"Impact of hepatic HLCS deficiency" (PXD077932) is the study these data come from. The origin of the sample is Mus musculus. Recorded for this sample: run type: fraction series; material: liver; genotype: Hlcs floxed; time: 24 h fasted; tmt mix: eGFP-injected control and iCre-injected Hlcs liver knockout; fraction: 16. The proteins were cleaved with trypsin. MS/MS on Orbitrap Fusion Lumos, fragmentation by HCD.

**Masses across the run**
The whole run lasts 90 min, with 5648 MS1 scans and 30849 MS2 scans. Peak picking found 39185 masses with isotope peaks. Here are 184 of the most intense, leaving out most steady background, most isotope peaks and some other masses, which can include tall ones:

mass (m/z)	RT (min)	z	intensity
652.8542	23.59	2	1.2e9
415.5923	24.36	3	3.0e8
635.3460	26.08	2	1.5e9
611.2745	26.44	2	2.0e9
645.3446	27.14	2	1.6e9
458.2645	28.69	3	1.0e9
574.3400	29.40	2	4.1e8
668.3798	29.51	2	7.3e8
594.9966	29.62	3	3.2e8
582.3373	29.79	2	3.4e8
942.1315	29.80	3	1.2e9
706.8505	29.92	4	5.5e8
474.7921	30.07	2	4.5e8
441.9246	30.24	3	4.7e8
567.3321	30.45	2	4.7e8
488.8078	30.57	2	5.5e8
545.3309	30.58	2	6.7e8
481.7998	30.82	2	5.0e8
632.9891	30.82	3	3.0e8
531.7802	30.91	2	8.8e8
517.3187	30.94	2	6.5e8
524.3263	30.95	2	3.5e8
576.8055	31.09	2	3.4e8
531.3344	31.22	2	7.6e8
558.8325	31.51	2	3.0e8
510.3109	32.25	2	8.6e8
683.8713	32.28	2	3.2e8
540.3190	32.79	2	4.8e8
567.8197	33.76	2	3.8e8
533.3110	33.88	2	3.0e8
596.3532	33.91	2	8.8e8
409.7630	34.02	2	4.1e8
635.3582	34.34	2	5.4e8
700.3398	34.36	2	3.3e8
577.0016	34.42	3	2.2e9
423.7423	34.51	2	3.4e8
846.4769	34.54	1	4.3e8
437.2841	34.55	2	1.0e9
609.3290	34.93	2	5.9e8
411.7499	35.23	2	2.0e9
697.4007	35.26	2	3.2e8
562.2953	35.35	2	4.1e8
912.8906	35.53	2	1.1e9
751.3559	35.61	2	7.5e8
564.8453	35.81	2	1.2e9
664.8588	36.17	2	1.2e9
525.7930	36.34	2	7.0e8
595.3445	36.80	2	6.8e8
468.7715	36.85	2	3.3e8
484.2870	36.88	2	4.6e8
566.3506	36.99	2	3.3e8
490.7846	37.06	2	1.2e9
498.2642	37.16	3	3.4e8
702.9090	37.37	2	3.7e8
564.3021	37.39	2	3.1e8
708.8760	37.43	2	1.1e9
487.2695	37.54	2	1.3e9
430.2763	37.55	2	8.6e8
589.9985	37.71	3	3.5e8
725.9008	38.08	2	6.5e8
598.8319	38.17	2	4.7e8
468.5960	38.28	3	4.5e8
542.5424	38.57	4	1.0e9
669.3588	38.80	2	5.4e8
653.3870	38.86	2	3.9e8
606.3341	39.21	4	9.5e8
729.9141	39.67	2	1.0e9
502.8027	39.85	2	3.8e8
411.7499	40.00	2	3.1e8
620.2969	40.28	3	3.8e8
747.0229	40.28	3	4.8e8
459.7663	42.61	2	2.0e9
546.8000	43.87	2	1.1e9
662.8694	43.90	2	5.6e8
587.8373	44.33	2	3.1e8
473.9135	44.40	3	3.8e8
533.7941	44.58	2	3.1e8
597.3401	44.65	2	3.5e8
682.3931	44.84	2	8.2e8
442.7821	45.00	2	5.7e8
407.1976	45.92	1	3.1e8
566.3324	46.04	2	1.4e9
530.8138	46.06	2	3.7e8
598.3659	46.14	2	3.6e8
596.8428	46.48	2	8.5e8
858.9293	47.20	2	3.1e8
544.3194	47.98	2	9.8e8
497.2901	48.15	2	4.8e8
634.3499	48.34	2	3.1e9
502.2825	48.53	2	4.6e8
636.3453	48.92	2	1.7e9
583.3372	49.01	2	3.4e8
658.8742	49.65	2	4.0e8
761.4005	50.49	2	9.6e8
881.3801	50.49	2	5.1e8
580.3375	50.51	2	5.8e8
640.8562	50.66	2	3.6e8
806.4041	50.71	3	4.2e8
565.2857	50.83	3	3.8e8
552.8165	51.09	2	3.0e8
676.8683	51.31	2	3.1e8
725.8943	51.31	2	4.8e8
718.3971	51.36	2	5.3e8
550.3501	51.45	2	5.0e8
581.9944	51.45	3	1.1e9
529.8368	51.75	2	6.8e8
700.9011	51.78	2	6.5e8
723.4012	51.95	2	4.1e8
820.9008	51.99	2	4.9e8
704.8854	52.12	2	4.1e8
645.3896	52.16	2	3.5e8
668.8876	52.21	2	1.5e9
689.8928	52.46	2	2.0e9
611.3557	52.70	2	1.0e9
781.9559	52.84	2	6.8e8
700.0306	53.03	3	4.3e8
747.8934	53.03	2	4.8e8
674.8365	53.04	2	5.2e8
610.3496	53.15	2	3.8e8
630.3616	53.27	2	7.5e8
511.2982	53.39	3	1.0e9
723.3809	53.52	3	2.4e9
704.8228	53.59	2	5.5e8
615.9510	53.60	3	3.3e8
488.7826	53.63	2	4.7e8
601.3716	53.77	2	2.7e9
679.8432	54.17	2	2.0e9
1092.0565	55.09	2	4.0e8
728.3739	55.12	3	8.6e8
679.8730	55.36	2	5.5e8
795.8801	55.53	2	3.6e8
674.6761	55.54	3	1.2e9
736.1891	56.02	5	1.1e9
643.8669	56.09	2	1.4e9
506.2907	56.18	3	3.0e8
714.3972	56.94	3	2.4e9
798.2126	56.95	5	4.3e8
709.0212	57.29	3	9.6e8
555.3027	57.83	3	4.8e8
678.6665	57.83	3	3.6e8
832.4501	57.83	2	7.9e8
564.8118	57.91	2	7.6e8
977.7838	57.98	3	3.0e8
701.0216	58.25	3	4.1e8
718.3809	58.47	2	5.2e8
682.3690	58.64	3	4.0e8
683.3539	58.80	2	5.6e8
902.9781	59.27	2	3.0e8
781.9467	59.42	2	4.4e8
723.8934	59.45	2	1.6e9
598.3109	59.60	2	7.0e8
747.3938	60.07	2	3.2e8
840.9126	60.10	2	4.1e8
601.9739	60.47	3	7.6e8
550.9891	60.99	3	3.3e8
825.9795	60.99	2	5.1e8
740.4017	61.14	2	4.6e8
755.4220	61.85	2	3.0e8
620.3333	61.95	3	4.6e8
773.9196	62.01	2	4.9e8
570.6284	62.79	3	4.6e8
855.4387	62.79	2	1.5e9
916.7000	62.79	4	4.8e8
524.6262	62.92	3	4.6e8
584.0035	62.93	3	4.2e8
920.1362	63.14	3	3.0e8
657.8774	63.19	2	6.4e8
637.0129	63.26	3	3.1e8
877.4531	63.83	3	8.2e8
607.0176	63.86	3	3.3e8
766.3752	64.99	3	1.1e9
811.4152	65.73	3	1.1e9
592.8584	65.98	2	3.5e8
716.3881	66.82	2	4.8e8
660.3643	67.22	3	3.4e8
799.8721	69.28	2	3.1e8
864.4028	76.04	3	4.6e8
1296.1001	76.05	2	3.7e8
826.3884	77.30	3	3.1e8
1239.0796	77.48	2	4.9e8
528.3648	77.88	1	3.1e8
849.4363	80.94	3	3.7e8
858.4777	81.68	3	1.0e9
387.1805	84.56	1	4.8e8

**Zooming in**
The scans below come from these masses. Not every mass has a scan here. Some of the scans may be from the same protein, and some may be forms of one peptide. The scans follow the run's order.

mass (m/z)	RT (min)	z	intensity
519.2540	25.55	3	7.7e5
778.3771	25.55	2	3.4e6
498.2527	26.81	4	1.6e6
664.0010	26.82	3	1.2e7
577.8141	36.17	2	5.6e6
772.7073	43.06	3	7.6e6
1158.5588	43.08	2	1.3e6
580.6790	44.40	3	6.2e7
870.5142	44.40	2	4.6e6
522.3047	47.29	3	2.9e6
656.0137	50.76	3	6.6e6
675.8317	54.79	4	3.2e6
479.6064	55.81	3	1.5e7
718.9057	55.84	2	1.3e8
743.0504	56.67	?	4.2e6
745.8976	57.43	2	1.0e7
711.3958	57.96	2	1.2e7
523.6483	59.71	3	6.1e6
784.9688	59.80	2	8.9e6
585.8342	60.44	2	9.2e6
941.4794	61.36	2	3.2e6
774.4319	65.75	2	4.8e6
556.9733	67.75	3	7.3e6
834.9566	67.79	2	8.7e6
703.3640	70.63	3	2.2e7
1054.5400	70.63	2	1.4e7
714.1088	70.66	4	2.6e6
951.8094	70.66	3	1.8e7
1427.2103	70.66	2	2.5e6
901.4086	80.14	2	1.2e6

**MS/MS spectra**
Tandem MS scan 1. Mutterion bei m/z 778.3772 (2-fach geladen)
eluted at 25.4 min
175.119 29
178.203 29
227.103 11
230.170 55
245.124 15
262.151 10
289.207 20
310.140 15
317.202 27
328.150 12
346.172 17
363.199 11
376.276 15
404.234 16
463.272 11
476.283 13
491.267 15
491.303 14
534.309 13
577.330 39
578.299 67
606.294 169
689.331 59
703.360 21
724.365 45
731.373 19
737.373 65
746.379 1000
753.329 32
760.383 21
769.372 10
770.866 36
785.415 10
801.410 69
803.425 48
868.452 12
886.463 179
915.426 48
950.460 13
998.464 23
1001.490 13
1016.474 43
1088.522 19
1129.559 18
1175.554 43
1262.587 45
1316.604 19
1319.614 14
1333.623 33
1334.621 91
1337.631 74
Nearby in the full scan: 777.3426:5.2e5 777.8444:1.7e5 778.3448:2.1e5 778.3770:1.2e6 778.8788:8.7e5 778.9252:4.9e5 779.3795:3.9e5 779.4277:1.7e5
Assignments:
- y1, 175.119
- y2, 262.151
- y3, 363.199
- y4, 476.283
- y5, 577.330
- y7, 803.425
- y8, 950.460
- b1, 317.202
- b2, 404.234
- b3, 491.267
- b4, 606.294
- b5, 753.329
- y2-NH3, 245.124
- y3-NH3, 346.172
- y7-H2O, 785.415
- y8-CH4SO, 886.463
- y9-CH4SO, 1001.490
- y10-CH4SO, 1088.522
- b5-CH4SO, 689.331
- b7-CH4SO, 915.426
- b8-CH4SO, 1016.474
- b9-CH4SO, 1129.559
- b9-H2O, 1175.554
- a1, 289.207
- a3, 463.272
- a4, 578.299
- p-CH4SO++, 746.379
- p-H2O++, 769.372
- internal PET-H2O, 310.140
- internal PET, 328.150
- whole tag, 230.170
What it could be: {"(+229.16)-SSSDM(+15.99)PETITSR": 0.99}

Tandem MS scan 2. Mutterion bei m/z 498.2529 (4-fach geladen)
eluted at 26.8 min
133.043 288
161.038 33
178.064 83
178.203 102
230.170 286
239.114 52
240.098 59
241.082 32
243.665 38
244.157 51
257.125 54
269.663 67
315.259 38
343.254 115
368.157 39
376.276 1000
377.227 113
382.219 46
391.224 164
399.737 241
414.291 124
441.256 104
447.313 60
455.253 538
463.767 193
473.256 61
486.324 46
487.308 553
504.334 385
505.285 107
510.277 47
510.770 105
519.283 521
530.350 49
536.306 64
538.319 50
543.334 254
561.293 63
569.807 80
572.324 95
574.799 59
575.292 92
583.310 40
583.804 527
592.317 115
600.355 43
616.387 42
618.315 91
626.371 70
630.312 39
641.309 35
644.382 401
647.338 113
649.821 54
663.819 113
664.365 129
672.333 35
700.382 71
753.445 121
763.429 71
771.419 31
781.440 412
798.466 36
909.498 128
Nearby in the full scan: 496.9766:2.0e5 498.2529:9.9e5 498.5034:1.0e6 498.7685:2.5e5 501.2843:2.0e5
Assignments:
- y1, 376.276
- y2, 504.334
- y3, 664.365
- b1, 343.254
- b2, 414.291
- b3, 543.334
- b4, 644.382
- b5, 781.440
- b5++, 391.224
- b6, 909.498
- b6++, 455.253
- b7++, 519.283
- b8++, 583.804
- b9++, 663.819
- y2-H2O, 486.324
- y2-NH3, 487.308
- y2-NH3++, 244.157
- y3-NH3, 647.338
- b4-H2O, 626.371
- b5-H2O, 763.429
- b5-H2O++, 382.219
- b7-H2O++, 510.277
- b7-NH3++, 510.770
- b8-H2O++, 574.799
- b8-NH3++, 575.292
- a1, 315.259
- a4, 616.387
- a5, 753.445
- internal TH, 239.114
- internal QQ, 257.125
- internal ETH, 368.157
- imm. C(cam), 133.043
- whole tag, 230.170
What it could be: {"(+229.16)-LAETHQQEC(+57.02)C(+57.02)QK(+229.16)": 0.99}

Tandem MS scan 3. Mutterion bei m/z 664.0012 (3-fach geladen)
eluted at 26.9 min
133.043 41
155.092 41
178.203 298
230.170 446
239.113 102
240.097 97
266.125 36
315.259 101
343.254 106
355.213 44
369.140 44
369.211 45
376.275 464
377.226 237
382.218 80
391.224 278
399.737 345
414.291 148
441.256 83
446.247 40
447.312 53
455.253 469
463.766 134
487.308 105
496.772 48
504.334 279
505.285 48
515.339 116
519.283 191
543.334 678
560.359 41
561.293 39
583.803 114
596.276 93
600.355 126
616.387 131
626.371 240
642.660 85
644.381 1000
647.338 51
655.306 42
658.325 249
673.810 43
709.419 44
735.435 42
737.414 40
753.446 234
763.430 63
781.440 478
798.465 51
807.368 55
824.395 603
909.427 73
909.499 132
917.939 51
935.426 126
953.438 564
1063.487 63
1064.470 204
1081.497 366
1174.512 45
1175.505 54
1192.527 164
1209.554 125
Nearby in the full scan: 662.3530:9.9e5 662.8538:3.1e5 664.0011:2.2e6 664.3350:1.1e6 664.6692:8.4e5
Same neutral mass as scan 2, in a different charge state and at about the same time. Shared peaks include scan 2's b5, b5++, b6, b6++, b7++, b8++, y1 and y2.
Assignments:
- y1, 376.275
- y2, 504.334
- y4, 824.395
- y5, 953.438
- y6, 1081.497
- y7, 1209.554
- y8++, 673.810
- b1, 343.254
- b2, 414.291
- b3, 543.334
- b4, 644.381
- b5, 781.440
- b5++, 391.224
- b6, 909.499
- b6++, 455.253
- b7++, 519.283
- b8++, 583.803
- y2-NH3, 487.308
- y3-NH3, 647.338
- y4-NH3, 807.368
- y5-H2O, 935.426
- y6-H2O, 1063.487
- y6-NH3, 1064.470
- y7-NH3, 1192.527
- y7-H2O++, 596.276
- b4-H2O, 626.371
- b5-H2O, 763.430
- b5-H2O++, 382.218
- b6-H2O++, 446.247
- b9-NH3++, 655.306
- a1, 315.259
- a3, 515.339
- a4, 616.387
- a5, 753.446
- p-NH3+++, 658.325
- internal TH, 239.113
- internal HQ, 266.125
- imm. C(cam), 133.043
- whole tag, 230.170
What it could be: {"(+229.16)-LAETHQQEC(+57.02)C(+57.02)QK(+229.16)": 0.99}

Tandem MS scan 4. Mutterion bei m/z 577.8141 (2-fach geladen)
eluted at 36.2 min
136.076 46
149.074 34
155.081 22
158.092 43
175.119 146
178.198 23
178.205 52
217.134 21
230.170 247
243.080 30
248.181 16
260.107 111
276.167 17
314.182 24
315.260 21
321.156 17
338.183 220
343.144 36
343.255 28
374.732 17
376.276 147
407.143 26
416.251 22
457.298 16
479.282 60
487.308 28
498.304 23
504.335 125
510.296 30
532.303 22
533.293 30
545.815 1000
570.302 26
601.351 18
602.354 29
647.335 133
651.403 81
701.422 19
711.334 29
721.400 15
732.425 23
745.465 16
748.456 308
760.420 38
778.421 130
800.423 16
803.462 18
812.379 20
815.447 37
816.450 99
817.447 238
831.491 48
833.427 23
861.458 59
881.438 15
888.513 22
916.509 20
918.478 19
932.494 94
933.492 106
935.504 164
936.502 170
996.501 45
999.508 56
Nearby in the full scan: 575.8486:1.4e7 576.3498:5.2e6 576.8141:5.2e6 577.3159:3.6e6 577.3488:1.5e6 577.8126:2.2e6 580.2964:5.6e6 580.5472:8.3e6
Assignments:
- y1, 175.119
- y6, 721.400
- y7, 778.421
- b4, 711.334
- b6, 881.438
- y1-NH3, 158.092
- y3-NH3, 314.182
- b3-CH4SO, 533.293
- b4-CH4SO, 647.335
- b5-CH4SO, 760.420
- b7-CH4SO, 916.509
- p-CH4SO++, 545.815
- imm. Y, 136.076
- whole tag, 230.170
What it could be: {"(+229.16)-M(+15.99)GYNIGVR": 0.85}

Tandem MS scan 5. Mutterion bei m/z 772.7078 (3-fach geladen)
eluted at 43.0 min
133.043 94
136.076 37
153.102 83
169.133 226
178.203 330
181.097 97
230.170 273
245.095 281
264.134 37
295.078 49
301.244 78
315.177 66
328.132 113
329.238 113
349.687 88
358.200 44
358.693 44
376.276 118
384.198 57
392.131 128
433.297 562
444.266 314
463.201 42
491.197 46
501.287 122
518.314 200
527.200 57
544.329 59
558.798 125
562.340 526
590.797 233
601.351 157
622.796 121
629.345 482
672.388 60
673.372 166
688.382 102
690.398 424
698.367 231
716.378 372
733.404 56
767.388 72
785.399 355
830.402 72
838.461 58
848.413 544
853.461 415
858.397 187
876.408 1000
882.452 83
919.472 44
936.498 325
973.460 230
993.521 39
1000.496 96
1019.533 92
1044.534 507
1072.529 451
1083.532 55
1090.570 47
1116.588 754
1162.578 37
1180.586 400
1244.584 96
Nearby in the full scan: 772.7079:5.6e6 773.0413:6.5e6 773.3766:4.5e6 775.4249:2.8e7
Assignments:
- y1, 376.276
- y2, 433.297
- y3, 562.340
- y4, 690.398
- y5, 853.461
- y6, 1000.496
- y8, 1244.584
- y8++, 622.796
- b1, 329.238
- b2, 444.266
- b3, 501.287
- b4, 629.345
- b5, 716.378
- b6, 876.408
- b7, 973.460
- b8, 1072.529
- y3-H2O, 544.329
- y4-H2O, 672.388
- y4-NH3, 673.372
- y6-CH4SO, 936.498
- y7-CH4SO, 1083.532
- y8-CH4SO, 1180.586
- y8-CH4SO++, 590.797
- b5-H2O, 698.367
- b6-H2O, 858.397
- a1, 301.244
- a4, 601.351
- a5, 688.382
- a6, 848.413
- a8, 1044.534
- internal PM(+15.99), 245.095
- internal M(+15.99)M(+15.99), 295.078
- internal PM(+15.99)M(+15.99), 392.131
- internal VPM(+15.99)M(+15.99), 491.197
- imm. C(cam), 133.043
- imm. Y, 136.076
- whole tag, 230.170
What it could be: {"(+229.16)-VDGQSC(+57.02)PVPM(+15.99)M(+15.99)YQEGK(+229.16)": 0.99}

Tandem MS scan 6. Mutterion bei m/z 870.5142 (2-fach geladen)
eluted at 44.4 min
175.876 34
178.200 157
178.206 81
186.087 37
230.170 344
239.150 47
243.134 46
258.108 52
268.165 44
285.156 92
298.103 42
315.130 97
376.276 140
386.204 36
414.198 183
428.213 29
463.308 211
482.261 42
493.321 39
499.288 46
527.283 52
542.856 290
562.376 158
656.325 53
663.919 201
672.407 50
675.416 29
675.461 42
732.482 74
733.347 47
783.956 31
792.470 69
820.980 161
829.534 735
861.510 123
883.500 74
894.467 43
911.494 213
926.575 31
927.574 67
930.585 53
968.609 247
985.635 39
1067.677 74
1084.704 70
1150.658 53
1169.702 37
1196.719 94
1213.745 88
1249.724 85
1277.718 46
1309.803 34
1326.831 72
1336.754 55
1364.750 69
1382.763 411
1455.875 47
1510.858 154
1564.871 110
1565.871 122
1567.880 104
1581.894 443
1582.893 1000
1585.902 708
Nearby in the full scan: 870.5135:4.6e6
Assignments:
- y1, 376.276
- y2, 463.308
- y3, 562.376
- y4, 675.461
- y5, 732.482
- y6, 829.534
- y7, 985.635
- y7++, 493.321
- y8, 1084.704
- y8++, 542.856
- y9, 1213.745
- y10, 1326.831
- y10++, 663.919
- y11, 1455.875
- y12++, 792.470
- y13++, 820.980
- b3, 285.156
- b4, 414.198
- b5, 527.283
- b6, 656.325
- b8, 911.494
- b12, 1277.718
- b13, 1364.750
- y7-NH3, 968.609
- y8-NH3, 1067.677
- y9-NH3, 1196.719
- y10-NH3, 1309.803
- y12-NH3++, 783.956
- b8-NH3, 894.467
- a4, 386.204
- a5, 499.288
- a8, 883.500
- a12, 1249.724
- a13, 1336.754
- p-H2O++, 861.510
- internal GQ, 186.087
- internal EI, 243.134
- internal QE, 258.108
- internal PGI, 268.165
- internal GQE, 315.130
- internal GQEI, 428.213
- whole tag, 230.170
What it could be: {"VGQEIEVRPGIVSK(+229.16)": 0.99}

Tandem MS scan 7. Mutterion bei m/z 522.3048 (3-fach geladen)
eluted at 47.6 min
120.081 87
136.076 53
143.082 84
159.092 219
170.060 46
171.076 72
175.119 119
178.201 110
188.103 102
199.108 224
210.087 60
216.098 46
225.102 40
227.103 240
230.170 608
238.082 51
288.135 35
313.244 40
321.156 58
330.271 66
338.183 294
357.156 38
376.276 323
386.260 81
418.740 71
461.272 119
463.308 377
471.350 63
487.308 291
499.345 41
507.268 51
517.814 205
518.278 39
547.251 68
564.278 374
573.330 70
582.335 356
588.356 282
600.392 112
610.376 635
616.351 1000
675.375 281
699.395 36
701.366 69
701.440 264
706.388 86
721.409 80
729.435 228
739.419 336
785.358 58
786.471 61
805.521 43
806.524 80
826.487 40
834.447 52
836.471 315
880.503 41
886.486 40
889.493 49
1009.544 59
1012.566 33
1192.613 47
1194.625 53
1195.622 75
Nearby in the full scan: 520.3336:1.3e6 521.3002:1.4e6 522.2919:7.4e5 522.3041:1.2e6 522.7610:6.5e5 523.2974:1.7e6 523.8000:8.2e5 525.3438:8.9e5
Assignments:
- y1, 376.276
- y2, 463.308
- y3, 610.376
- y4, 739.419
- y5, 836.471
- y5++, 418.740
- b2, 487.308
- b3, 616.351
- b4, 729.435
- b5, 826.487
- y4-H2O, 721.409
- a1, 330.271
- a3, 588.356
- a4, 701.440
- internal PE-CO, 199.108
- internal PE, 227.103
- imm. F, 120.081
- whole tag, 230.170
What it could be: {"K(+229.16)EEIPEFSK(+229.16)": 0.95}

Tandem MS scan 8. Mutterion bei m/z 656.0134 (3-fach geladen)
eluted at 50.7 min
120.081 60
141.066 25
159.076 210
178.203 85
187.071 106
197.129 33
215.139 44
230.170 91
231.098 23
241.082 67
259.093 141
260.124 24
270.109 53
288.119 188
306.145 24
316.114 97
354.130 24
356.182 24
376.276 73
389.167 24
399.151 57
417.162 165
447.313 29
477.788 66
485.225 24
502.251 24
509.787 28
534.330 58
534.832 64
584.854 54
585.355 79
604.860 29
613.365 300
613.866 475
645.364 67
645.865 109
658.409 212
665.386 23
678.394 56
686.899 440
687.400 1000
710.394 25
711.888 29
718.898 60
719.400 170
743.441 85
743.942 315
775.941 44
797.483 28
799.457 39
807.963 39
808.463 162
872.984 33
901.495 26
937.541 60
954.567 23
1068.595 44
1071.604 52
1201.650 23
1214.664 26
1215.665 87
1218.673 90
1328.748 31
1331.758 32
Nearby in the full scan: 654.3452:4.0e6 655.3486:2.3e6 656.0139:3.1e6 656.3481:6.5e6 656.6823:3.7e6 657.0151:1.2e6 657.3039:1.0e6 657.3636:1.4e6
Assignments:
- y1, 376.276
- y2, 447.313
- y4, 658.409
- y7++, 509.787
- y10++, 645.364
- y11++, 718.898
- b2, 159.076
- b3, 288.119
- b4, 417.162
- y5-NH3, 797.483
- y7-CH4SO, 954.567
- y7-CH4SO++, 477.788
- y9-NH3, 1215.665
- y10-CH4SO++, 613.365
- y11-CH4SO++, 686.899
- b2-H2O, 141.066
- b3-H2O, 270.109
- b4-H2O, 399.151
- a3, 260.124
- a4, 389.167
- internal FGT, 306.145
- internal GEE, 316.114
- imm. F, 120.081
- whole tag, 230.170
What it could be: {"TGEEIFGTIGM(+15.99)RPNAK(+229.16)": 0.99}

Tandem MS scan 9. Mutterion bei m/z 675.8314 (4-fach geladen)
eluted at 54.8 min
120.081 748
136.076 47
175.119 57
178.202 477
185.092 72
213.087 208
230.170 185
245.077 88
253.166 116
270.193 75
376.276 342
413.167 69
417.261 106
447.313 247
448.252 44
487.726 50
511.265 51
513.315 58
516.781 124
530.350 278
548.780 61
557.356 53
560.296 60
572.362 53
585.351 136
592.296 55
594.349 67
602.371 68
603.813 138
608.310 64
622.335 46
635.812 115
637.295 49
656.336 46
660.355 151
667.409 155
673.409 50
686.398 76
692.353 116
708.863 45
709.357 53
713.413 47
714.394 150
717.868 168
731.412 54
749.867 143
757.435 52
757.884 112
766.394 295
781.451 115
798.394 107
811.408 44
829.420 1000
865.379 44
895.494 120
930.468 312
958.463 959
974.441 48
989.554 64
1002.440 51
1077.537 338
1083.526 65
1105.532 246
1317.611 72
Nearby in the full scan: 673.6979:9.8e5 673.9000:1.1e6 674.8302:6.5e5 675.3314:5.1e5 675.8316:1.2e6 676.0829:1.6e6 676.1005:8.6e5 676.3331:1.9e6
Assignments:
- y1, 376.276
- y2, 447.313
- y3, 594.349
- y4, 731.412
- y7++, 548.780
- y8++, 592.296
- y9++, 635.812
- y10++, 692.353
- y11++, 749.867
- y12++, 798.394
- b2, 270.193
- b3, 417.261
- b5, 585.351
- b6, 714.394
- b7, 829.420
- b8, 958.463
- b9, 1105.532
- b11, 1317.611
- y3-CH4SO, 530.350
- y4-CH4SO, 667.409
- y5-CH4SO, 781.451
- y6-CH4SO, 895.494
- y7-CH4SO++, 516.781
- y8-CH4SO++, 560.296
- y9-CH4SO++, 603.813
- y10-CH4SO++, 660.355
- y11-CH4SO++, 717.868
- y12-CH4SO++, 766.394
- b2-NH3, 253.166
- b7-H2O, 811.408
- a5, 557.356
- a6, 686.398
- a8, 930.468
- a9, 1077.537
- internal PD-CO, 185.092
- internal PD, 213.087
- internal ED, 245.077
- internal PAED, 413.167
- internal PDLSSH, 637.295
- imm. F, 120.081
- whole tag, 230.170
What it could be: {"LRFPAEDEFPDLSSHNNHM(+15.99)AK(+229.16)": 0.99}

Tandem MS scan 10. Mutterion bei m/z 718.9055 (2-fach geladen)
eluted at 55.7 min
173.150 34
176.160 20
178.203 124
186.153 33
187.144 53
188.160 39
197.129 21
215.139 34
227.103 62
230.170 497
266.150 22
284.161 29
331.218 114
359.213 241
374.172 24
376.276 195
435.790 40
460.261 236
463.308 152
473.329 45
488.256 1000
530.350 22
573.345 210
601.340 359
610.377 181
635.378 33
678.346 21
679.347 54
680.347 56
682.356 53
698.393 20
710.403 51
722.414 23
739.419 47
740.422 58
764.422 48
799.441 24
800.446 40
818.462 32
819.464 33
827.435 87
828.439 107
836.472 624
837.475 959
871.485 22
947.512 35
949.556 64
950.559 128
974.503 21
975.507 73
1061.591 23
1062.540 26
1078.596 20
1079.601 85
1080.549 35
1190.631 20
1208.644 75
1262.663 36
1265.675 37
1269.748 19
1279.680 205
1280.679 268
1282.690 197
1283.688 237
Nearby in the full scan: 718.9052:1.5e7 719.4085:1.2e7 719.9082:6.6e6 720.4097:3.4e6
Against scan 7, the neutral mass is about 128.10 Da lighter. Recurring here: that scan's y1, y2, y3, y4 and y5. Shifted by that mass: that scan's b2 to 359.213 (b1 here), b3 to 488.256 (b2 here), b4 to 601.340 (b3 here), b5 to 698.393 (b4 here).
Assignments:
- y1, 376.276
- y2, 463.308
- y3, 610.377
- y4, 739.419
- y5, 836.472
- y6, 949.556
- y7, 1078.596
- b1, 359.213
- b2, 488.256
- b3, 601.340
- b4, 698.393
- b5, 827.435
- b6, 974.503
- y5-H2O, 818.462
- a1, 331.218
- a2, 460.261
- a3, 573.345
- a5, 799.441
- internal PE, 227.103
- internal PEF, 374.172
- whole tag, 230.170
- y5-H2O isotope, 819.464
What it could be: {"(+229.16)-EEIPEFSK(+229.16)": 0.99}

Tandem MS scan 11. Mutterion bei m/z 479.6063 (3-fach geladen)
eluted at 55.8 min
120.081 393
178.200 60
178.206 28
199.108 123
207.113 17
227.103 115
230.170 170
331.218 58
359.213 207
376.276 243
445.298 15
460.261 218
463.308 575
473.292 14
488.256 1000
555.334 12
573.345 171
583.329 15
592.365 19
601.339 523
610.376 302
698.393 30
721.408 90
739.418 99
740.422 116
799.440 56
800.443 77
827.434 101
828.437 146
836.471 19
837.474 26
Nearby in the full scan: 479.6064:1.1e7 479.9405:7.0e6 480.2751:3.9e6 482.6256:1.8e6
The same neutral mass as scan 10, at another charge and at about the same time. Recurring here: scan 10's b3, b4, b5, y1, y2, y3, y4 and y5.
Assignments:
- y1, 376.276
- y2, 463.308
- y3, 610.376
- y4, 739.418
- y5, 836.471
- b1, 359.213
- b2, 488.256
- b3, 601.339
- b4, 698.393
- b5, 827.434
- y2-H2O, 445.298
- y3-H2O, 592.365
- y4-H2O, 721.408
- b3-H2O, 583.329
- a1, 331.218
- a2, 460.261
- a3, 573.345
- a5, 799.440
- internal PE-CO, 199.108
- internal PE, 227.103
- imm. F, 120.081
- whole tag, 230.170
What it could be: {"(+229.16)-EEIPEFSK(+229.16)": 0.99}

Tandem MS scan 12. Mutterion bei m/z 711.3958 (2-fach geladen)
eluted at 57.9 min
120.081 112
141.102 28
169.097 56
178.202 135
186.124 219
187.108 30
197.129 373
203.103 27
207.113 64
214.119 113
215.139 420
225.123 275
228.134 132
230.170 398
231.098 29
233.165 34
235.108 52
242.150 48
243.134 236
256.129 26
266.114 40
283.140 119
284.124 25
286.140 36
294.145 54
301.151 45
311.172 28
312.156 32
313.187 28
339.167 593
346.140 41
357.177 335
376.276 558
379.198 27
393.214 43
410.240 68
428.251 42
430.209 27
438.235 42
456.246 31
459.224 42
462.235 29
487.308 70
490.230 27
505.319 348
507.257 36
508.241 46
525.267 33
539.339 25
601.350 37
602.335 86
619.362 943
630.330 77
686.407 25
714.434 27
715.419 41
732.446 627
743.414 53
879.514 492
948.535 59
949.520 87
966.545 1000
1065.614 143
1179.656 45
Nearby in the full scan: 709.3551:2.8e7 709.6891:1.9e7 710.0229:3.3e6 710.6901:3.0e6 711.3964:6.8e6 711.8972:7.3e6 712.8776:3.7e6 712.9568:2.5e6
Assignments:
- y1, 376.276
- y2, 505.319
- y3, 619.362
- y4, 732.446
- y5, 879.514
- y6, 966.545
- y7, 1065.614
- y8, 1179.656
- b2, 243.134
- b3, 357.177
- b4, 456.246
- y2-H2O, 487.308
- y3-H2O, 601.350
- y3-NH3, 602.335
- y4-H2O, 714.434
- y4-NH3, 715.419
- y6-H2O, 948.535
- y6-NH3, 949.520
- b2-H2O, 225.123
- b3-H2O, 339.167
- b4-H2O, 438.235
- b5-H2O, 525.267
- a2, 215.139
- a4, 428.251
- internal VS-H2O, 169.097
- internal NV-CO, 186.124
- internal VS, 187.108
- internal SF-CO, 207.113
- internal NV, 214.119
- internal LN, 228.134
- internal SF, 235.108
- internal NVS-H2O, 283.140
- internal NVS, 301.151
- internal SFIN, 462.235
- imm. F, 120.081
- whole tag, 230.170
What it could be: {"ELNVSFINEK(+229.16)": 0.99}

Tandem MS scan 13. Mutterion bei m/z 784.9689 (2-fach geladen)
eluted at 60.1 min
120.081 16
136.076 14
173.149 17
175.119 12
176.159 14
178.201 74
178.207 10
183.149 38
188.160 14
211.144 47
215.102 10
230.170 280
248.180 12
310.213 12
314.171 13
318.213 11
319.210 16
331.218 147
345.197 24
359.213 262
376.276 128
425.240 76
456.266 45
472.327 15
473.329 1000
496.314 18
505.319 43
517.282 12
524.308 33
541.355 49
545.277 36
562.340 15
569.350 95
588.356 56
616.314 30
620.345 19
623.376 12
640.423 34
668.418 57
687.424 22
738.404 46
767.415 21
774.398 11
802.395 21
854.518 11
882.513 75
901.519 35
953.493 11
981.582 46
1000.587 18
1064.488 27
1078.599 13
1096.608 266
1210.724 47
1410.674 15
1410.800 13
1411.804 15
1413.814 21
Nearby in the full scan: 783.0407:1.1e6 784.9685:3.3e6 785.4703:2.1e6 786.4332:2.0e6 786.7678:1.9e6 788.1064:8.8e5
Assignments:
- y1, 376.276
- y2, 473.329
- y3, 588.356
- y4, 687.424
- y6, 901.519
- y7, 1000.587
- y9, 1210.724
- b1, 359.213
- b2, 456.266
- b3, 569.350
- b4, 668.418
- b6, 882.513
- b7, 981.582
- b8, 1096.608
- b8-H2O, 1078.599
- a1, 331.218
- a3, 541.355
- a4, 640.423
- a6, 854.518
- internal PL-CO, 183.149
- internal PL, 211.144
- internal VD, 215.102
- internal PLV, 310.213
- internal VDV, 314.171
- internal PLVD, 425.240
- internal PLVDV, 524.308
- internal PLVDVV, 623.376
- whole tag, 230.170
What it could be: {"(+229.16)-EPLVDVVDPK(+229.16)": 0.99}

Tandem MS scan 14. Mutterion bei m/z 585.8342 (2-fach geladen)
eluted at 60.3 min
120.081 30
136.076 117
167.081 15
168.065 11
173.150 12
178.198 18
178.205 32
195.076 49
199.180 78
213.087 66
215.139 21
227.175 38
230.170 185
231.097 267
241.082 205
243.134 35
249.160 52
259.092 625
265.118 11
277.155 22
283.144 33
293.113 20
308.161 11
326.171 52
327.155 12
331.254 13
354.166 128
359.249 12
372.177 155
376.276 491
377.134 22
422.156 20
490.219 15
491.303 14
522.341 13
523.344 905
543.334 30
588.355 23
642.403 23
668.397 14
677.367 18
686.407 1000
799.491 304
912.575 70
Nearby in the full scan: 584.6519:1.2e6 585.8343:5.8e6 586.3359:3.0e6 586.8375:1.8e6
Assignments:
- y1, 376.276
- y2, 523.344
- y3, 686.407
- y4, 799.491
- y5, 912.575
- b2, 259.092
- b3, 372.177
- y1-NH3, 359.249
- y3-H2O, 668.397
- b2-H2O, 241.082
- b3-H2O, 354.166
- a2, 231.097
- internal LL-CO, 199.180
- internal EL-CO, 215.139
- internal LL, 227.175
- internal EL, 243.134
- internal LY-CO, 249.160
- internal LY, 277.155
- imm. F, 120.081
- imm. Y, 136.076
- whole tag, 230.170
What it could be: {"EELLYFK(+229.16)": 0.95}

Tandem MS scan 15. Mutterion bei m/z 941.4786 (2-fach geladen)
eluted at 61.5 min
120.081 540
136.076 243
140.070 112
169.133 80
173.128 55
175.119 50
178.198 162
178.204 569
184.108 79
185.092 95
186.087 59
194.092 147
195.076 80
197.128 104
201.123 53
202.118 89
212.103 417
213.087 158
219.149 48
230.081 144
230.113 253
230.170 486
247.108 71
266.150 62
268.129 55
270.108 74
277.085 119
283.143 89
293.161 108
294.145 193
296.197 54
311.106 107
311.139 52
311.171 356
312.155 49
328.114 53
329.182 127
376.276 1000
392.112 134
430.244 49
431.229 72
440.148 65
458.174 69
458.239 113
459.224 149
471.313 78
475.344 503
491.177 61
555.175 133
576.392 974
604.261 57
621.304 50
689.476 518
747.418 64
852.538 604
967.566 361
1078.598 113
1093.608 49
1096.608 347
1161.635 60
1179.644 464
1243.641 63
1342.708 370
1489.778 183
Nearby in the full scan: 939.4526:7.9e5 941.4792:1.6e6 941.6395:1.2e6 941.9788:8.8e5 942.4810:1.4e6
Assignments:
- y1, 376.276
- y2, 475.344
- y3, 576.392
- y4, 689.476
- y5, 852.538
- y6, 967.566
- y7, 1096.608
- y8, 1243.641
- b2, 230.113
- b3, 329.182
- y7-H2O, 1078.598
- y8-CH4SO, 1179.644
- y9-CH4SO, 1342.708
- y10-CH4SO, 1489.778
- b2-H2O, 212.103
- b2-NH3, 213.087
- b3-H2O, 311.171
- b3-NH3, 312.155
- b4-H2O, 458.239
- b4-NH3, 459.224
- b5-H2O, 621.304
- a2, 202.118
- internal TV-CO, 173.128
- internal TV, 201.123
- internal M(+15.99)E, 277.085
- internal FY-CO, 283.143
- internal YM(+15.99), 311.106
- internal FY, 311.139
- internal M(+15.99)ED, 392.112
- internal YM(+15.99)E, 440.148
- internal FYM(+15.99), 458.174
- internal YM(+15.99)ED, 555.175
- imm. F, 120.081
- imm. Y, 136.076
- whole tag, 230.170
What it could be: {"QTVFYM(+15.99)EDYLTVK(+229.16)": 0.99}

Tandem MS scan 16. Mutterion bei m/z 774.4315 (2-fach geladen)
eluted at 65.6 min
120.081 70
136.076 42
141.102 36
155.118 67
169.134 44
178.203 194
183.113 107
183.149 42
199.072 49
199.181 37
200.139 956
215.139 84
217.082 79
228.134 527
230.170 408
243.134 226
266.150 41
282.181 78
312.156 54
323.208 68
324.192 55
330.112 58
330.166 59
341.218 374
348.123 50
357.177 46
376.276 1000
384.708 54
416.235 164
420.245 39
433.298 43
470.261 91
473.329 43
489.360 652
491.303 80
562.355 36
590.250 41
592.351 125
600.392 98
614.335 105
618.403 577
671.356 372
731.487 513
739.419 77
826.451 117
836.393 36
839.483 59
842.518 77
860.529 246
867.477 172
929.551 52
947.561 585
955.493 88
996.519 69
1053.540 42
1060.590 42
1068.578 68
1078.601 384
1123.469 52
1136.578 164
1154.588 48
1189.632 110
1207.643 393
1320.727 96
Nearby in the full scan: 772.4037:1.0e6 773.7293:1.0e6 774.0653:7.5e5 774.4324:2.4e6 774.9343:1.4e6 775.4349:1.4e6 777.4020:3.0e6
Assignments:
- y1, 376.276
- y2, 489.360
- y3, 618.403
- y4, 731.487
- y5, 860.529
- y6, 947.561
- y7, 1078.601
- y8, 1207.643
- y9, 1320.727
- b2, 228.134
- b3, 341.218
- b4, 470.261
- y3-H2O, 600.392
- y5-H2O, 842.518
- y6-H2O, 929.551
- y7-H2O, 1060.590
- y8-H2O, 1189.632
- b3-H2O, 323.208
- b3-NH3, 324.192
- a2, 200.139
- internal SE-H2O, 199.072
- internal IE-CO, 215.139
- internal SE, 217.082
- internal IE, 243.134
- internal SEL-H2O, 312.156
- internal EMS-H2O, 330.112
- internal SEL, 330.166
- internal EMS, 348.123
- whole tag, 230.170
What it could be: {"NLIEMSELEIK(+229.16)": 0.99}

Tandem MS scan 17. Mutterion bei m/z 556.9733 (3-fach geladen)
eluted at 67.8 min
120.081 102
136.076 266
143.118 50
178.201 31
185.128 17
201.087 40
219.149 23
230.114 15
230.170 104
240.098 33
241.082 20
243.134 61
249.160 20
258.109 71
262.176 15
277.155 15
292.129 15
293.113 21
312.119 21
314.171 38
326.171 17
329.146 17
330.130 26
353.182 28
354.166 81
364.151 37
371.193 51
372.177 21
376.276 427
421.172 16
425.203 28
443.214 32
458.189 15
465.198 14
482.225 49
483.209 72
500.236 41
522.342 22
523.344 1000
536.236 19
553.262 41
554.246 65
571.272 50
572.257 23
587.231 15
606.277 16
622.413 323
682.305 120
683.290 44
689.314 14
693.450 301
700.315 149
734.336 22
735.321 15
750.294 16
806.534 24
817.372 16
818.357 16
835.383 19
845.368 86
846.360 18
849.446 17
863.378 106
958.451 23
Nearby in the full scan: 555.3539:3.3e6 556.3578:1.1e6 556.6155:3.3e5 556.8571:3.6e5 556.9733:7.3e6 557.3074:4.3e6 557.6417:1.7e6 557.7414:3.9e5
Assignments:
- y1, 376.276
- y2, 523.344
- y2++, 262.176
- y3, 622.413
- y4, 693.450
- y5, 806.534
- b2, 258.109
- b3, 371.193
- b4, 500.236
- b5, 571.272
- b6, 700.315
- b7, 863.378
- b2-H2O, 240.098
- b2-NH3, 241.082
- b3-H2O, 353.182
- b3-NH3, 354.166
- b4-H2O, 482.225
- b4-NH3, 483.209
- b5-H2O, 553.262
- b5-NH3, 554.246
- b6-H2O, 682.305
- b6-NH3, 683.290
- b7-H2O, 845.368
- b7-NH3, 846.360
- b8-H2O, 958.451
- a2, 230.114
- a7, 835.383
- internal LA, 185.128
- internal EA, 201.087
- internal EL, 243.134
- internal YL-CO, 249.160
- internal YL, 277.155
- internal EY, 293.113
- internal EAE-H2O, 312.119
- internal LEA, 314.171
- internal EAE, 330.130
- internal AEY, 364.151
- internal ELE, 372.177
- internal ELEA, 443.214
- imm. F, 120.081
- imm. Y, 136.076
- whole tag, 230.170
What it could be: {"QELEAEYLAVFK(+229.16)": 0.99}

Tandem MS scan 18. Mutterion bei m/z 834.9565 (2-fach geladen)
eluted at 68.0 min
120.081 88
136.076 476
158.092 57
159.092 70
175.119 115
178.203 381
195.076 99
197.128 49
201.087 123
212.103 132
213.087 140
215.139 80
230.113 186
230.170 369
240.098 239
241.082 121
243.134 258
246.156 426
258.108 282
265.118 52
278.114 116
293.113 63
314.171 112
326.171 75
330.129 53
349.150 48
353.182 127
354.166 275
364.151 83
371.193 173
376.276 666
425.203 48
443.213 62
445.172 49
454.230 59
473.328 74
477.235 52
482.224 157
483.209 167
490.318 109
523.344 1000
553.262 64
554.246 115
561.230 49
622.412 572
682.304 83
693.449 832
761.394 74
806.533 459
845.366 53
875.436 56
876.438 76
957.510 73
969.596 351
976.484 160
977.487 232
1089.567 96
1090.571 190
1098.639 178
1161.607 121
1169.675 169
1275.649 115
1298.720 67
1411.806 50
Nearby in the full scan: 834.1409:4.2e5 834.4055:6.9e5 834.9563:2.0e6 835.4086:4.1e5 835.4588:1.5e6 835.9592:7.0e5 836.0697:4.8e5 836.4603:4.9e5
The same neutral mass as scan 17, at another charge and at about the same time. Shared peaks include that scan's b2, b3, y1, y2, y3, y4 and y5.
Assignments:
- y1, 376.276
- y2, 523.344
- y3, 622.412
- y4, 693.449
- y5, 806.533
- y6, 969.596
- y7, 1098.639
- y8, 1169.675
- y9, 1298.720
- y10, 1411.806
- b2, 258.108
- b3, 371.193
- b2-H2O, 240.098
- b2-NH3, 241.082
- b3-H2O, 353.182
- b3-NH3, 354.166
- b4-H2O, 482.224
- b4-NH3, 483.209
- b5-H2O, 553.262
- b5-NH3, 554.246
- b6-H2O, 682.304
- b7-H2O, 845.366
- a2, 230.113
- internal EA, 201.087
- internal EL-CO, 215.139
- internal EL, 243.134
- internal EY-CO, 265.118
- internal EY, 293.113
- internal LEA, 314.171
- internal EAE, 330.129
- internal AEY, 364.151
- internal ELEA, 443.213
- internal AEYL, 477.235
- imm. F, 120.081
- imm. Y, 136.076
- whole tag, 230.170
What it could be: {"QELEAEYLAVFK(+229.16)": 0.99}

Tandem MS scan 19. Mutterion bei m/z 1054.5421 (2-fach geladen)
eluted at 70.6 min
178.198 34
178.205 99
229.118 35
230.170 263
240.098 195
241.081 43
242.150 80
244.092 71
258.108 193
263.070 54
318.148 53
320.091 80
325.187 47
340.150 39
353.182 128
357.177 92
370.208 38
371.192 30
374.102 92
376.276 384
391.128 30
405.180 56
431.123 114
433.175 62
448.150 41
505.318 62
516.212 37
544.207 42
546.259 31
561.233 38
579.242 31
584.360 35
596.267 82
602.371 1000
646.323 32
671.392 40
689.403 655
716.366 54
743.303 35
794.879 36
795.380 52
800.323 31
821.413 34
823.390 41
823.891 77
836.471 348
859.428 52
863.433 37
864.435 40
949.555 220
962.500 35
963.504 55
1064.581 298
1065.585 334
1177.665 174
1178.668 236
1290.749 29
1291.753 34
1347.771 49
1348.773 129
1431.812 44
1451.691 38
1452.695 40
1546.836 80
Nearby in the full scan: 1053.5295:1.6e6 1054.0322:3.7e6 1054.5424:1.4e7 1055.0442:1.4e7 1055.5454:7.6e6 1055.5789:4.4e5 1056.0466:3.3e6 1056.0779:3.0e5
Assignments:
- y1, 376.276
- y2, 505.318
- y3, 602.371
- y4, 689.403
- y5, 836.471
- y6, 949.555
- y7, 1064.581
- y8, 1177.665
- y9, 1290.749
- y10, 1347.771
- b2, 258.108
- b3, 371.192
- y3-H2O, 584.360
- y4-H2O, 671.392
- b2-H2O, 240.098
- b2-NH3, 241.081
- b3-H2O, 353.182
- b5-H2O, 596.267
- b6-H2O, 743.303
- b7-H2O, 800.323
- internal ID, 229.118
- internal QL, 242.150
- internal QD, 244.092
- internal DM(+15.99), 263.070
- internal M(+15.99)GL, 318.148
- internal DM(+15.99)G, 320.091
- internal LQD, 357.177
- internal QLQ, 370.208
- internal QDM(+15.99), 391.128
- internal DM(+15.99)GL, 433.175
- internal QDM(+15.99)G, 448.150
- whole tag, 230.170
- y7 isotope, 1065.585
- y8 isotope, 1178.668
- y9 isotope, 1291.753
What it could be: {"EQLQDM(+15.99)GLIDLFSPEK(+229.16)": 0.99}

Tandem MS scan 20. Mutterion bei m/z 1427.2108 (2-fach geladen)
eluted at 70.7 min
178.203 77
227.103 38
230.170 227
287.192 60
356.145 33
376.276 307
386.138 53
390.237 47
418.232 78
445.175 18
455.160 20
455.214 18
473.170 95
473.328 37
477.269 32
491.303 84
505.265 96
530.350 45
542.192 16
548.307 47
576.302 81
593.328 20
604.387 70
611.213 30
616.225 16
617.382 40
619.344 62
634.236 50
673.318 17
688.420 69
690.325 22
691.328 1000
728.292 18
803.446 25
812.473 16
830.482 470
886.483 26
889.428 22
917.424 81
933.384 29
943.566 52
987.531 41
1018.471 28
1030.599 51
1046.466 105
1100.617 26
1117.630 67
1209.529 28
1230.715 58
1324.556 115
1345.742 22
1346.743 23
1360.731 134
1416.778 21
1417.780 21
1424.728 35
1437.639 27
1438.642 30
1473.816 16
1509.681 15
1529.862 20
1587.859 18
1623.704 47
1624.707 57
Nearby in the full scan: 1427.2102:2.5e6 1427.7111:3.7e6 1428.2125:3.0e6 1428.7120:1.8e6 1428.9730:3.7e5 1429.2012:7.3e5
Assignments:
- y1, 376.276
- y2, 491.303
- y3, 604.387
- y5, 830.482
- y6, 943.566
- y7, 1030.599
- y8, 1117.630
- y9, 1230.715
- y10, 1345.742
- y11, 1416.778
- y12, 1529.862
- b1, 287.192
- b2, 418.232
- b3, 505.265
- b4, 576.302
- b5, 691.328
- b7, 917.424
- b8, 1046.466
- b9, 1209.529
- b10, 1324.556
- b11, 1437.639
- b13, 1623.704
- y5-H2O, 812.473
- b5-H2O, 673.318
- a2, 390.237
- a3, 477.269
- a4, 548.307
- a7, 889.428
- a8, 1018.471
- internal PE, 227.103
- internal PEE, 356.145
- internal PEID, 455.214
- internal PEEYD, 634.236
- whole tag, 230.170
- y10 isotope, 1346.743
- y11 isotope, 1417.780
- b11 isotope, 1438.642
- b13 isotope, 1624.707
What it could be: {"(+229.16)-GMSADPEEYDLADLSSLPEIDK(+229.16)": 0.99}

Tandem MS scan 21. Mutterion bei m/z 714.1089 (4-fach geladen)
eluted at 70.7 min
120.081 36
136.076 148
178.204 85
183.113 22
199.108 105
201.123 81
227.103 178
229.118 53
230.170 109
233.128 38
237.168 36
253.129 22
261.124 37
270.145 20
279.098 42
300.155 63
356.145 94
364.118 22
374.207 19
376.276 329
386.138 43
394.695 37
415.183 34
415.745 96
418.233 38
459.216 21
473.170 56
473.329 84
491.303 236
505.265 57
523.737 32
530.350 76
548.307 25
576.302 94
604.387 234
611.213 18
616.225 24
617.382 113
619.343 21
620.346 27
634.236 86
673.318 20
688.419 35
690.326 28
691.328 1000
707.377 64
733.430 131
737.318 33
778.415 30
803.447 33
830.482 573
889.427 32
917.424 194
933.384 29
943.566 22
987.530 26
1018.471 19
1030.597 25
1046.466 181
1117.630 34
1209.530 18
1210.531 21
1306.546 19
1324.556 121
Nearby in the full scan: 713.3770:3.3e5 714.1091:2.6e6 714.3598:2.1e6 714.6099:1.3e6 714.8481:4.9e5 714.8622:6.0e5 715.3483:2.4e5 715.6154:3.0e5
The same neutral mass as scan 20, in a different charge state and at about the same time. Shared peaks include that scan's b10, y1, y2, y3, y5, y6, y7 and y8.
Assignments:
- y1, 376.276
- y2, 491.303
- y3, 604.387
- y4, 733.430
- y5, 830.482
- y5++, 415.745
- y6, 943.566
- y7, 1030.597
- y8, 1117.630
- b2, 418.233
- b3, 505.265
- b4, 576.302
- b5, 691.328
- b7, 917.424
- b8, 1046.466
- b9, 1209.530
- b10, 1324.556
- b5-H2O, 673.318
- b10-H2O, 1306.546
- a4, 548.307
- a7, 889.427
- a8, 1018.471
- internal LS-H2O, 183.113
- internal PE-CO, 199.108
- internal LS, 201.123
- internal PE, 227.103
- internal DL, 229.118
- internal YD, 279.098
- internal DLA, 300.155
- internal PEE, 356.145
- internal DLAD, 415.183
- internal PEEYD, 634.236
- imm. Y, 136.076
- whole tag, 230.170
- b9 isotope, 1210.531
What it could be: {"(+229.16)-GMSADPEEYDLADLSSLPEIDK(+229.16)": 0.99}

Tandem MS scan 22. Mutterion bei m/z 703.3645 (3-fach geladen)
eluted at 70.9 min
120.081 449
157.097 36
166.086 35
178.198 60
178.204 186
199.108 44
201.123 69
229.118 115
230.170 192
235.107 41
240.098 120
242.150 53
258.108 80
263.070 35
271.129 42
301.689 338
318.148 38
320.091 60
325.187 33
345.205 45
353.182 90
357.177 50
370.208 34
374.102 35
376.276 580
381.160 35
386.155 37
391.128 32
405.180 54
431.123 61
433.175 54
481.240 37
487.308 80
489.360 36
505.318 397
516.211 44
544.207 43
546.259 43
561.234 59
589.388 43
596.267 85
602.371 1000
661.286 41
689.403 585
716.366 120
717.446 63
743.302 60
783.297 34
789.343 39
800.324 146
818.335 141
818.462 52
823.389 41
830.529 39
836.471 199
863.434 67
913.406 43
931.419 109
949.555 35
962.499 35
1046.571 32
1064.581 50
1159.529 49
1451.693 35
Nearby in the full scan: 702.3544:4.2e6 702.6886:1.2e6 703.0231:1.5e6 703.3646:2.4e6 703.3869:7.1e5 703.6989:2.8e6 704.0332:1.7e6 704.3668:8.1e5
The same neutral mass as scan 19, at another charge and at about the same time. The peaks in common include that scan's b2, y1, y2, y3, y4, y5, y6 and y7.
Assignments:
- y1, 376.276
- y2, 505.318
- y3, 602.371
- y3++, 301.689
- y4, 689.403
- y4++, 345.205
- y5, 836.471
- y6, 949.555
- y7, 1064.581
- b2, 258.108
- b7, 818.335
- b8, 931.419
- b10, 1159.529
- y2-H2O, 487.308
- y5-H2O, 818.462
- y7-H2O, 1046.571
- b2-H2O, 240.098
- b3-H2O, 353.182
- b4-H2O, 481.240
- b5-H2O, 596.267
- b6-H2O, 743.302
- b7-H2O, 800.324
- b8-H2O, 913.406
- internal ID-CO, 201.123
- internal ID, 229.118
- internal FS, 235.107
- internal QL, 242.150
- internal DM(+15.99), 263.070
- internal M(+15.99)GL, 318.148
- internal DM(+15.99)G, 320.091
- internal LQD, 357.177
- internal QLQ, 370.208
- internal QDM(+15.99), 391.128
- internal DM(+15.99)GL, 433.175
- imm. F, 120.081
- whole tag, 230.170
What it could be: {"EQLQDM(+15.99)GLIDLFSPEK(+229.16)": 0.99}

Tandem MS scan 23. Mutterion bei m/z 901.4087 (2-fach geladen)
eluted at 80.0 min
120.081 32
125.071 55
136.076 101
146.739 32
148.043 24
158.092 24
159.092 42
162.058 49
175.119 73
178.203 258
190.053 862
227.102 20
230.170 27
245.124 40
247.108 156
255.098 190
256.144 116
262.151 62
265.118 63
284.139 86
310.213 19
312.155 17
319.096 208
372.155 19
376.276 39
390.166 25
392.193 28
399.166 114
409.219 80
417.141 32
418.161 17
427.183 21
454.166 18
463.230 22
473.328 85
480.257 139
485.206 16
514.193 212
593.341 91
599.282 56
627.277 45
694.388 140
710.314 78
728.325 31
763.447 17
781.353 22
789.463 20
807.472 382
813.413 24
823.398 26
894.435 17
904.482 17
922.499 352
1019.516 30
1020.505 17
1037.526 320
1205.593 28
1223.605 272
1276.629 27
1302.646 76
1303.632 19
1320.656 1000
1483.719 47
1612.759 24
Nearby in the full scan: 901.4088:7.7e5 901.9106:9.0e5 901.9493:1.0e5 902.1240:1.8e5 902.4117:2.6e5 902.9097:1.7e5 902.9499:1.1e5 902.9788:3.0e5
Assignments:
- y1, 175.119
- y2, 262.151
- y3, 409.219
- y4, 480.257
- y5, 593.341
- y6, 694.388
- y7, 807.472
- y8, 922.499
- y9, 1037.526
- y10, 1223.605
- y11, 1320.656
- y12, 1483.719
- y13, 1612.759
- b1, 190.053
- b2, 319.096
- y1-NH3, 158.092
- y2-NH3, 245.124
- y3-NH3, 392.193
- y4-NH3, 463.230
- y7-H2O, 789.463
- y8-H2O, 904.482
- y9-H2O, 1019.516
- y9-NH3, 1020.505
- y10-H2O, 1205.593
- y11-H2O, 1302.646
- y11-NH3, 1303.632
- b2-CH4SO, 255.098
- b3-CH4SO, 418.161
- a1, 162.058
- a3, 454.166
- internal PW-CO, 256.144
- internal PW, 284.139
- internal EYP-H2O, 372.155
- internal EYP, 390.166
- internal PWD, 399.166
- internal WDD, 417.141
- internal PWDD, 514.193
- internal PWDDL, 627.277
- internal PWDDLT, 728.325
- imm. F, 120.081
- imm. Y, 136.076
- imm. W, 159.092
What it could be: {"(+42.01)-M(+15.99)EYPWDDLTLAFSR": 0.99}

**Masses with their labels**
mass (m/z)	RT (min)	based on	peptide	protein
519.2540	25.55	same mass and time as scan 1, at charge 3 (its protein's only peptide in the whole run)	(+229.16)-SSSDM(+15.99)PETITSR	Hm13 (rests on one peptide)
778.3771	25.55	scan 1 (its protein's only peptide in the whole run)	(+229.16)-SSSDM(+15.99)PETITSR	Hm13 (rests on one peptide)
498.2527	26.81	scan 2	(+229.16)-LAETHQQEC(+57.02)C(+57.02)QK(+229.16)	Snx5
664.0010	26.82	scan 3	(+229.16)-LAETHQQEC(+57.02)C(+57.02)QK(+229.16)	Snx5
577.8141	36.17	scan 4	(+229.16)-M(+15.99)GYNIGVR	Trappc3
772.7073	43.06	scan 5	(+229.16)-VDGQSC(+57.02)PVPM(+15.99)M(+15.99)YQEGK(+229.16)	Serpinc1
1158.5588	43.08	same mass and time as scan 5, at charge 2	(+229.16)-VDGQSC(+57.02)PVPM(+15.99)M(+15.99)YQEGK(+229.16)	Serpinc1
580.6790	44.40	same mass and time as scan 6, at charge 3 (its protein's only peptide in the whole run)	VGQEIEVRPGIVSK(+229.16)	Eif2s3x (or a close relative) (rests on one peptide)
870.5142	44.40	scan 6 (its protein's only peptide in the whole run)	VGQEIEVRPGIVSK(+229.16)	Eif2s3x (or a close relative) (rests on one peptide)
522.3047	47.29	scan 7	K(+229.16)EEIPEFSK(+229.16)	Por
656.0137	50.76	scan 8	TGEEIFGTIGM(+15.99)RPNAK(+229.16)	Prmt1
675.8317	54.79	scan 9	LRFPAEDEFPDLSSHNNHM(+15.99)AK(+229.16)	Ckb
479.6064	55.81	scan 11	(+229.16)-EEIPEFSK(+229.16)	Por
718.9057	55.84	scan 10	(+229.16)-EEIPEFSK(+229.16)	Por
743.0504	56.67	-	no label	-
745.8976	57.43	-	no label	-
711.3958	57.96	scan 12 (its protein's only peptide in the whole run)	ELNVSFINEK(+229.16)	Pcyt1a (or a close relative) (rests on one peptide)
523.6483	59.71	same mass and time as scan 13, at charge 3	(+229.16)-EPLVDVVDPK(+229.16)	Prmt1
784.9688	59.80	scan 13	(+229.16)-EPLVDVVDPK(+229.16)	Prmt1
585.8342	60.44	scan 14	EELLYFK(+229.16)	Pter
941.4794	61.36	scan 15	QTVFYM(+15.99)EDYLTVK(+229.16)	Prmt1
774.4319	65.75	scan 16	NLIEMSELEIK(+229.16)	Snx5
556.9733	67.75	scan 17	QELEAEYLAVFK(+229.16)	Snx5
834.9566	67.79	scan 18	QELEAEYLAVFK(+229.16)	Snx5
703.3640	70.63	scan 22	EQLQDM(+15.99)GLIDLFSPEK(+229.16)	Serpinc1
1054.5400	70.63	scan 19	EQLQDM(+15.99)GLIDLFSPEK(+229.16)	Serpinc1
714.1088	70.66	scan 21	(+229.16)-GMSADPEEYDLADLSSLPEIDK(+229.16)	Por
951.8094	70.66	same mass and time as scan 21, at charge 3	(+229.16)-GMSADPEEYDLADLSSLPEIDK(+229.16)	Por
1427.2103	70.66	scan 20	(+229.16)-GMSADPEEYDLADLSSLPEIDK(+229.16)	Por
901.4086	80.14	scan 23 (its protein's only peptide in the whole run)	(+42.01)-M(+15.99)EYPWDDLTLAFSR	Tmem38b (rests on one peptide)

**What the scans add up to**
- Scans 2, 3, 16, 17 and 18: 3 peptides of Sorting nexin-5 (Snx5, Q9D8U8). These scans cover residues 126-137, 338-349 and 375-385 of its 404 residues.
- Scans 5, 19 and 22: 2 peptides of Antithrombin-III (Serpinc1, P32261). These scans cover residues 275-290 and 366-381 of its 465 residues.
- Scans 7, 10, 11, 20 and 21: 3 peptides of NADPH--cytochrome P450 reductase (Por, P37040). These scans cover residues 48-56 and 109-130 of its 678 residues.
- Scans 8, 13 and 15: 3 peptides of Protein arginine N-methyltransferase 1 (Prmt1, Q9JIF0). These scans cover residues 234-243 and 314-342 of its 371 residues.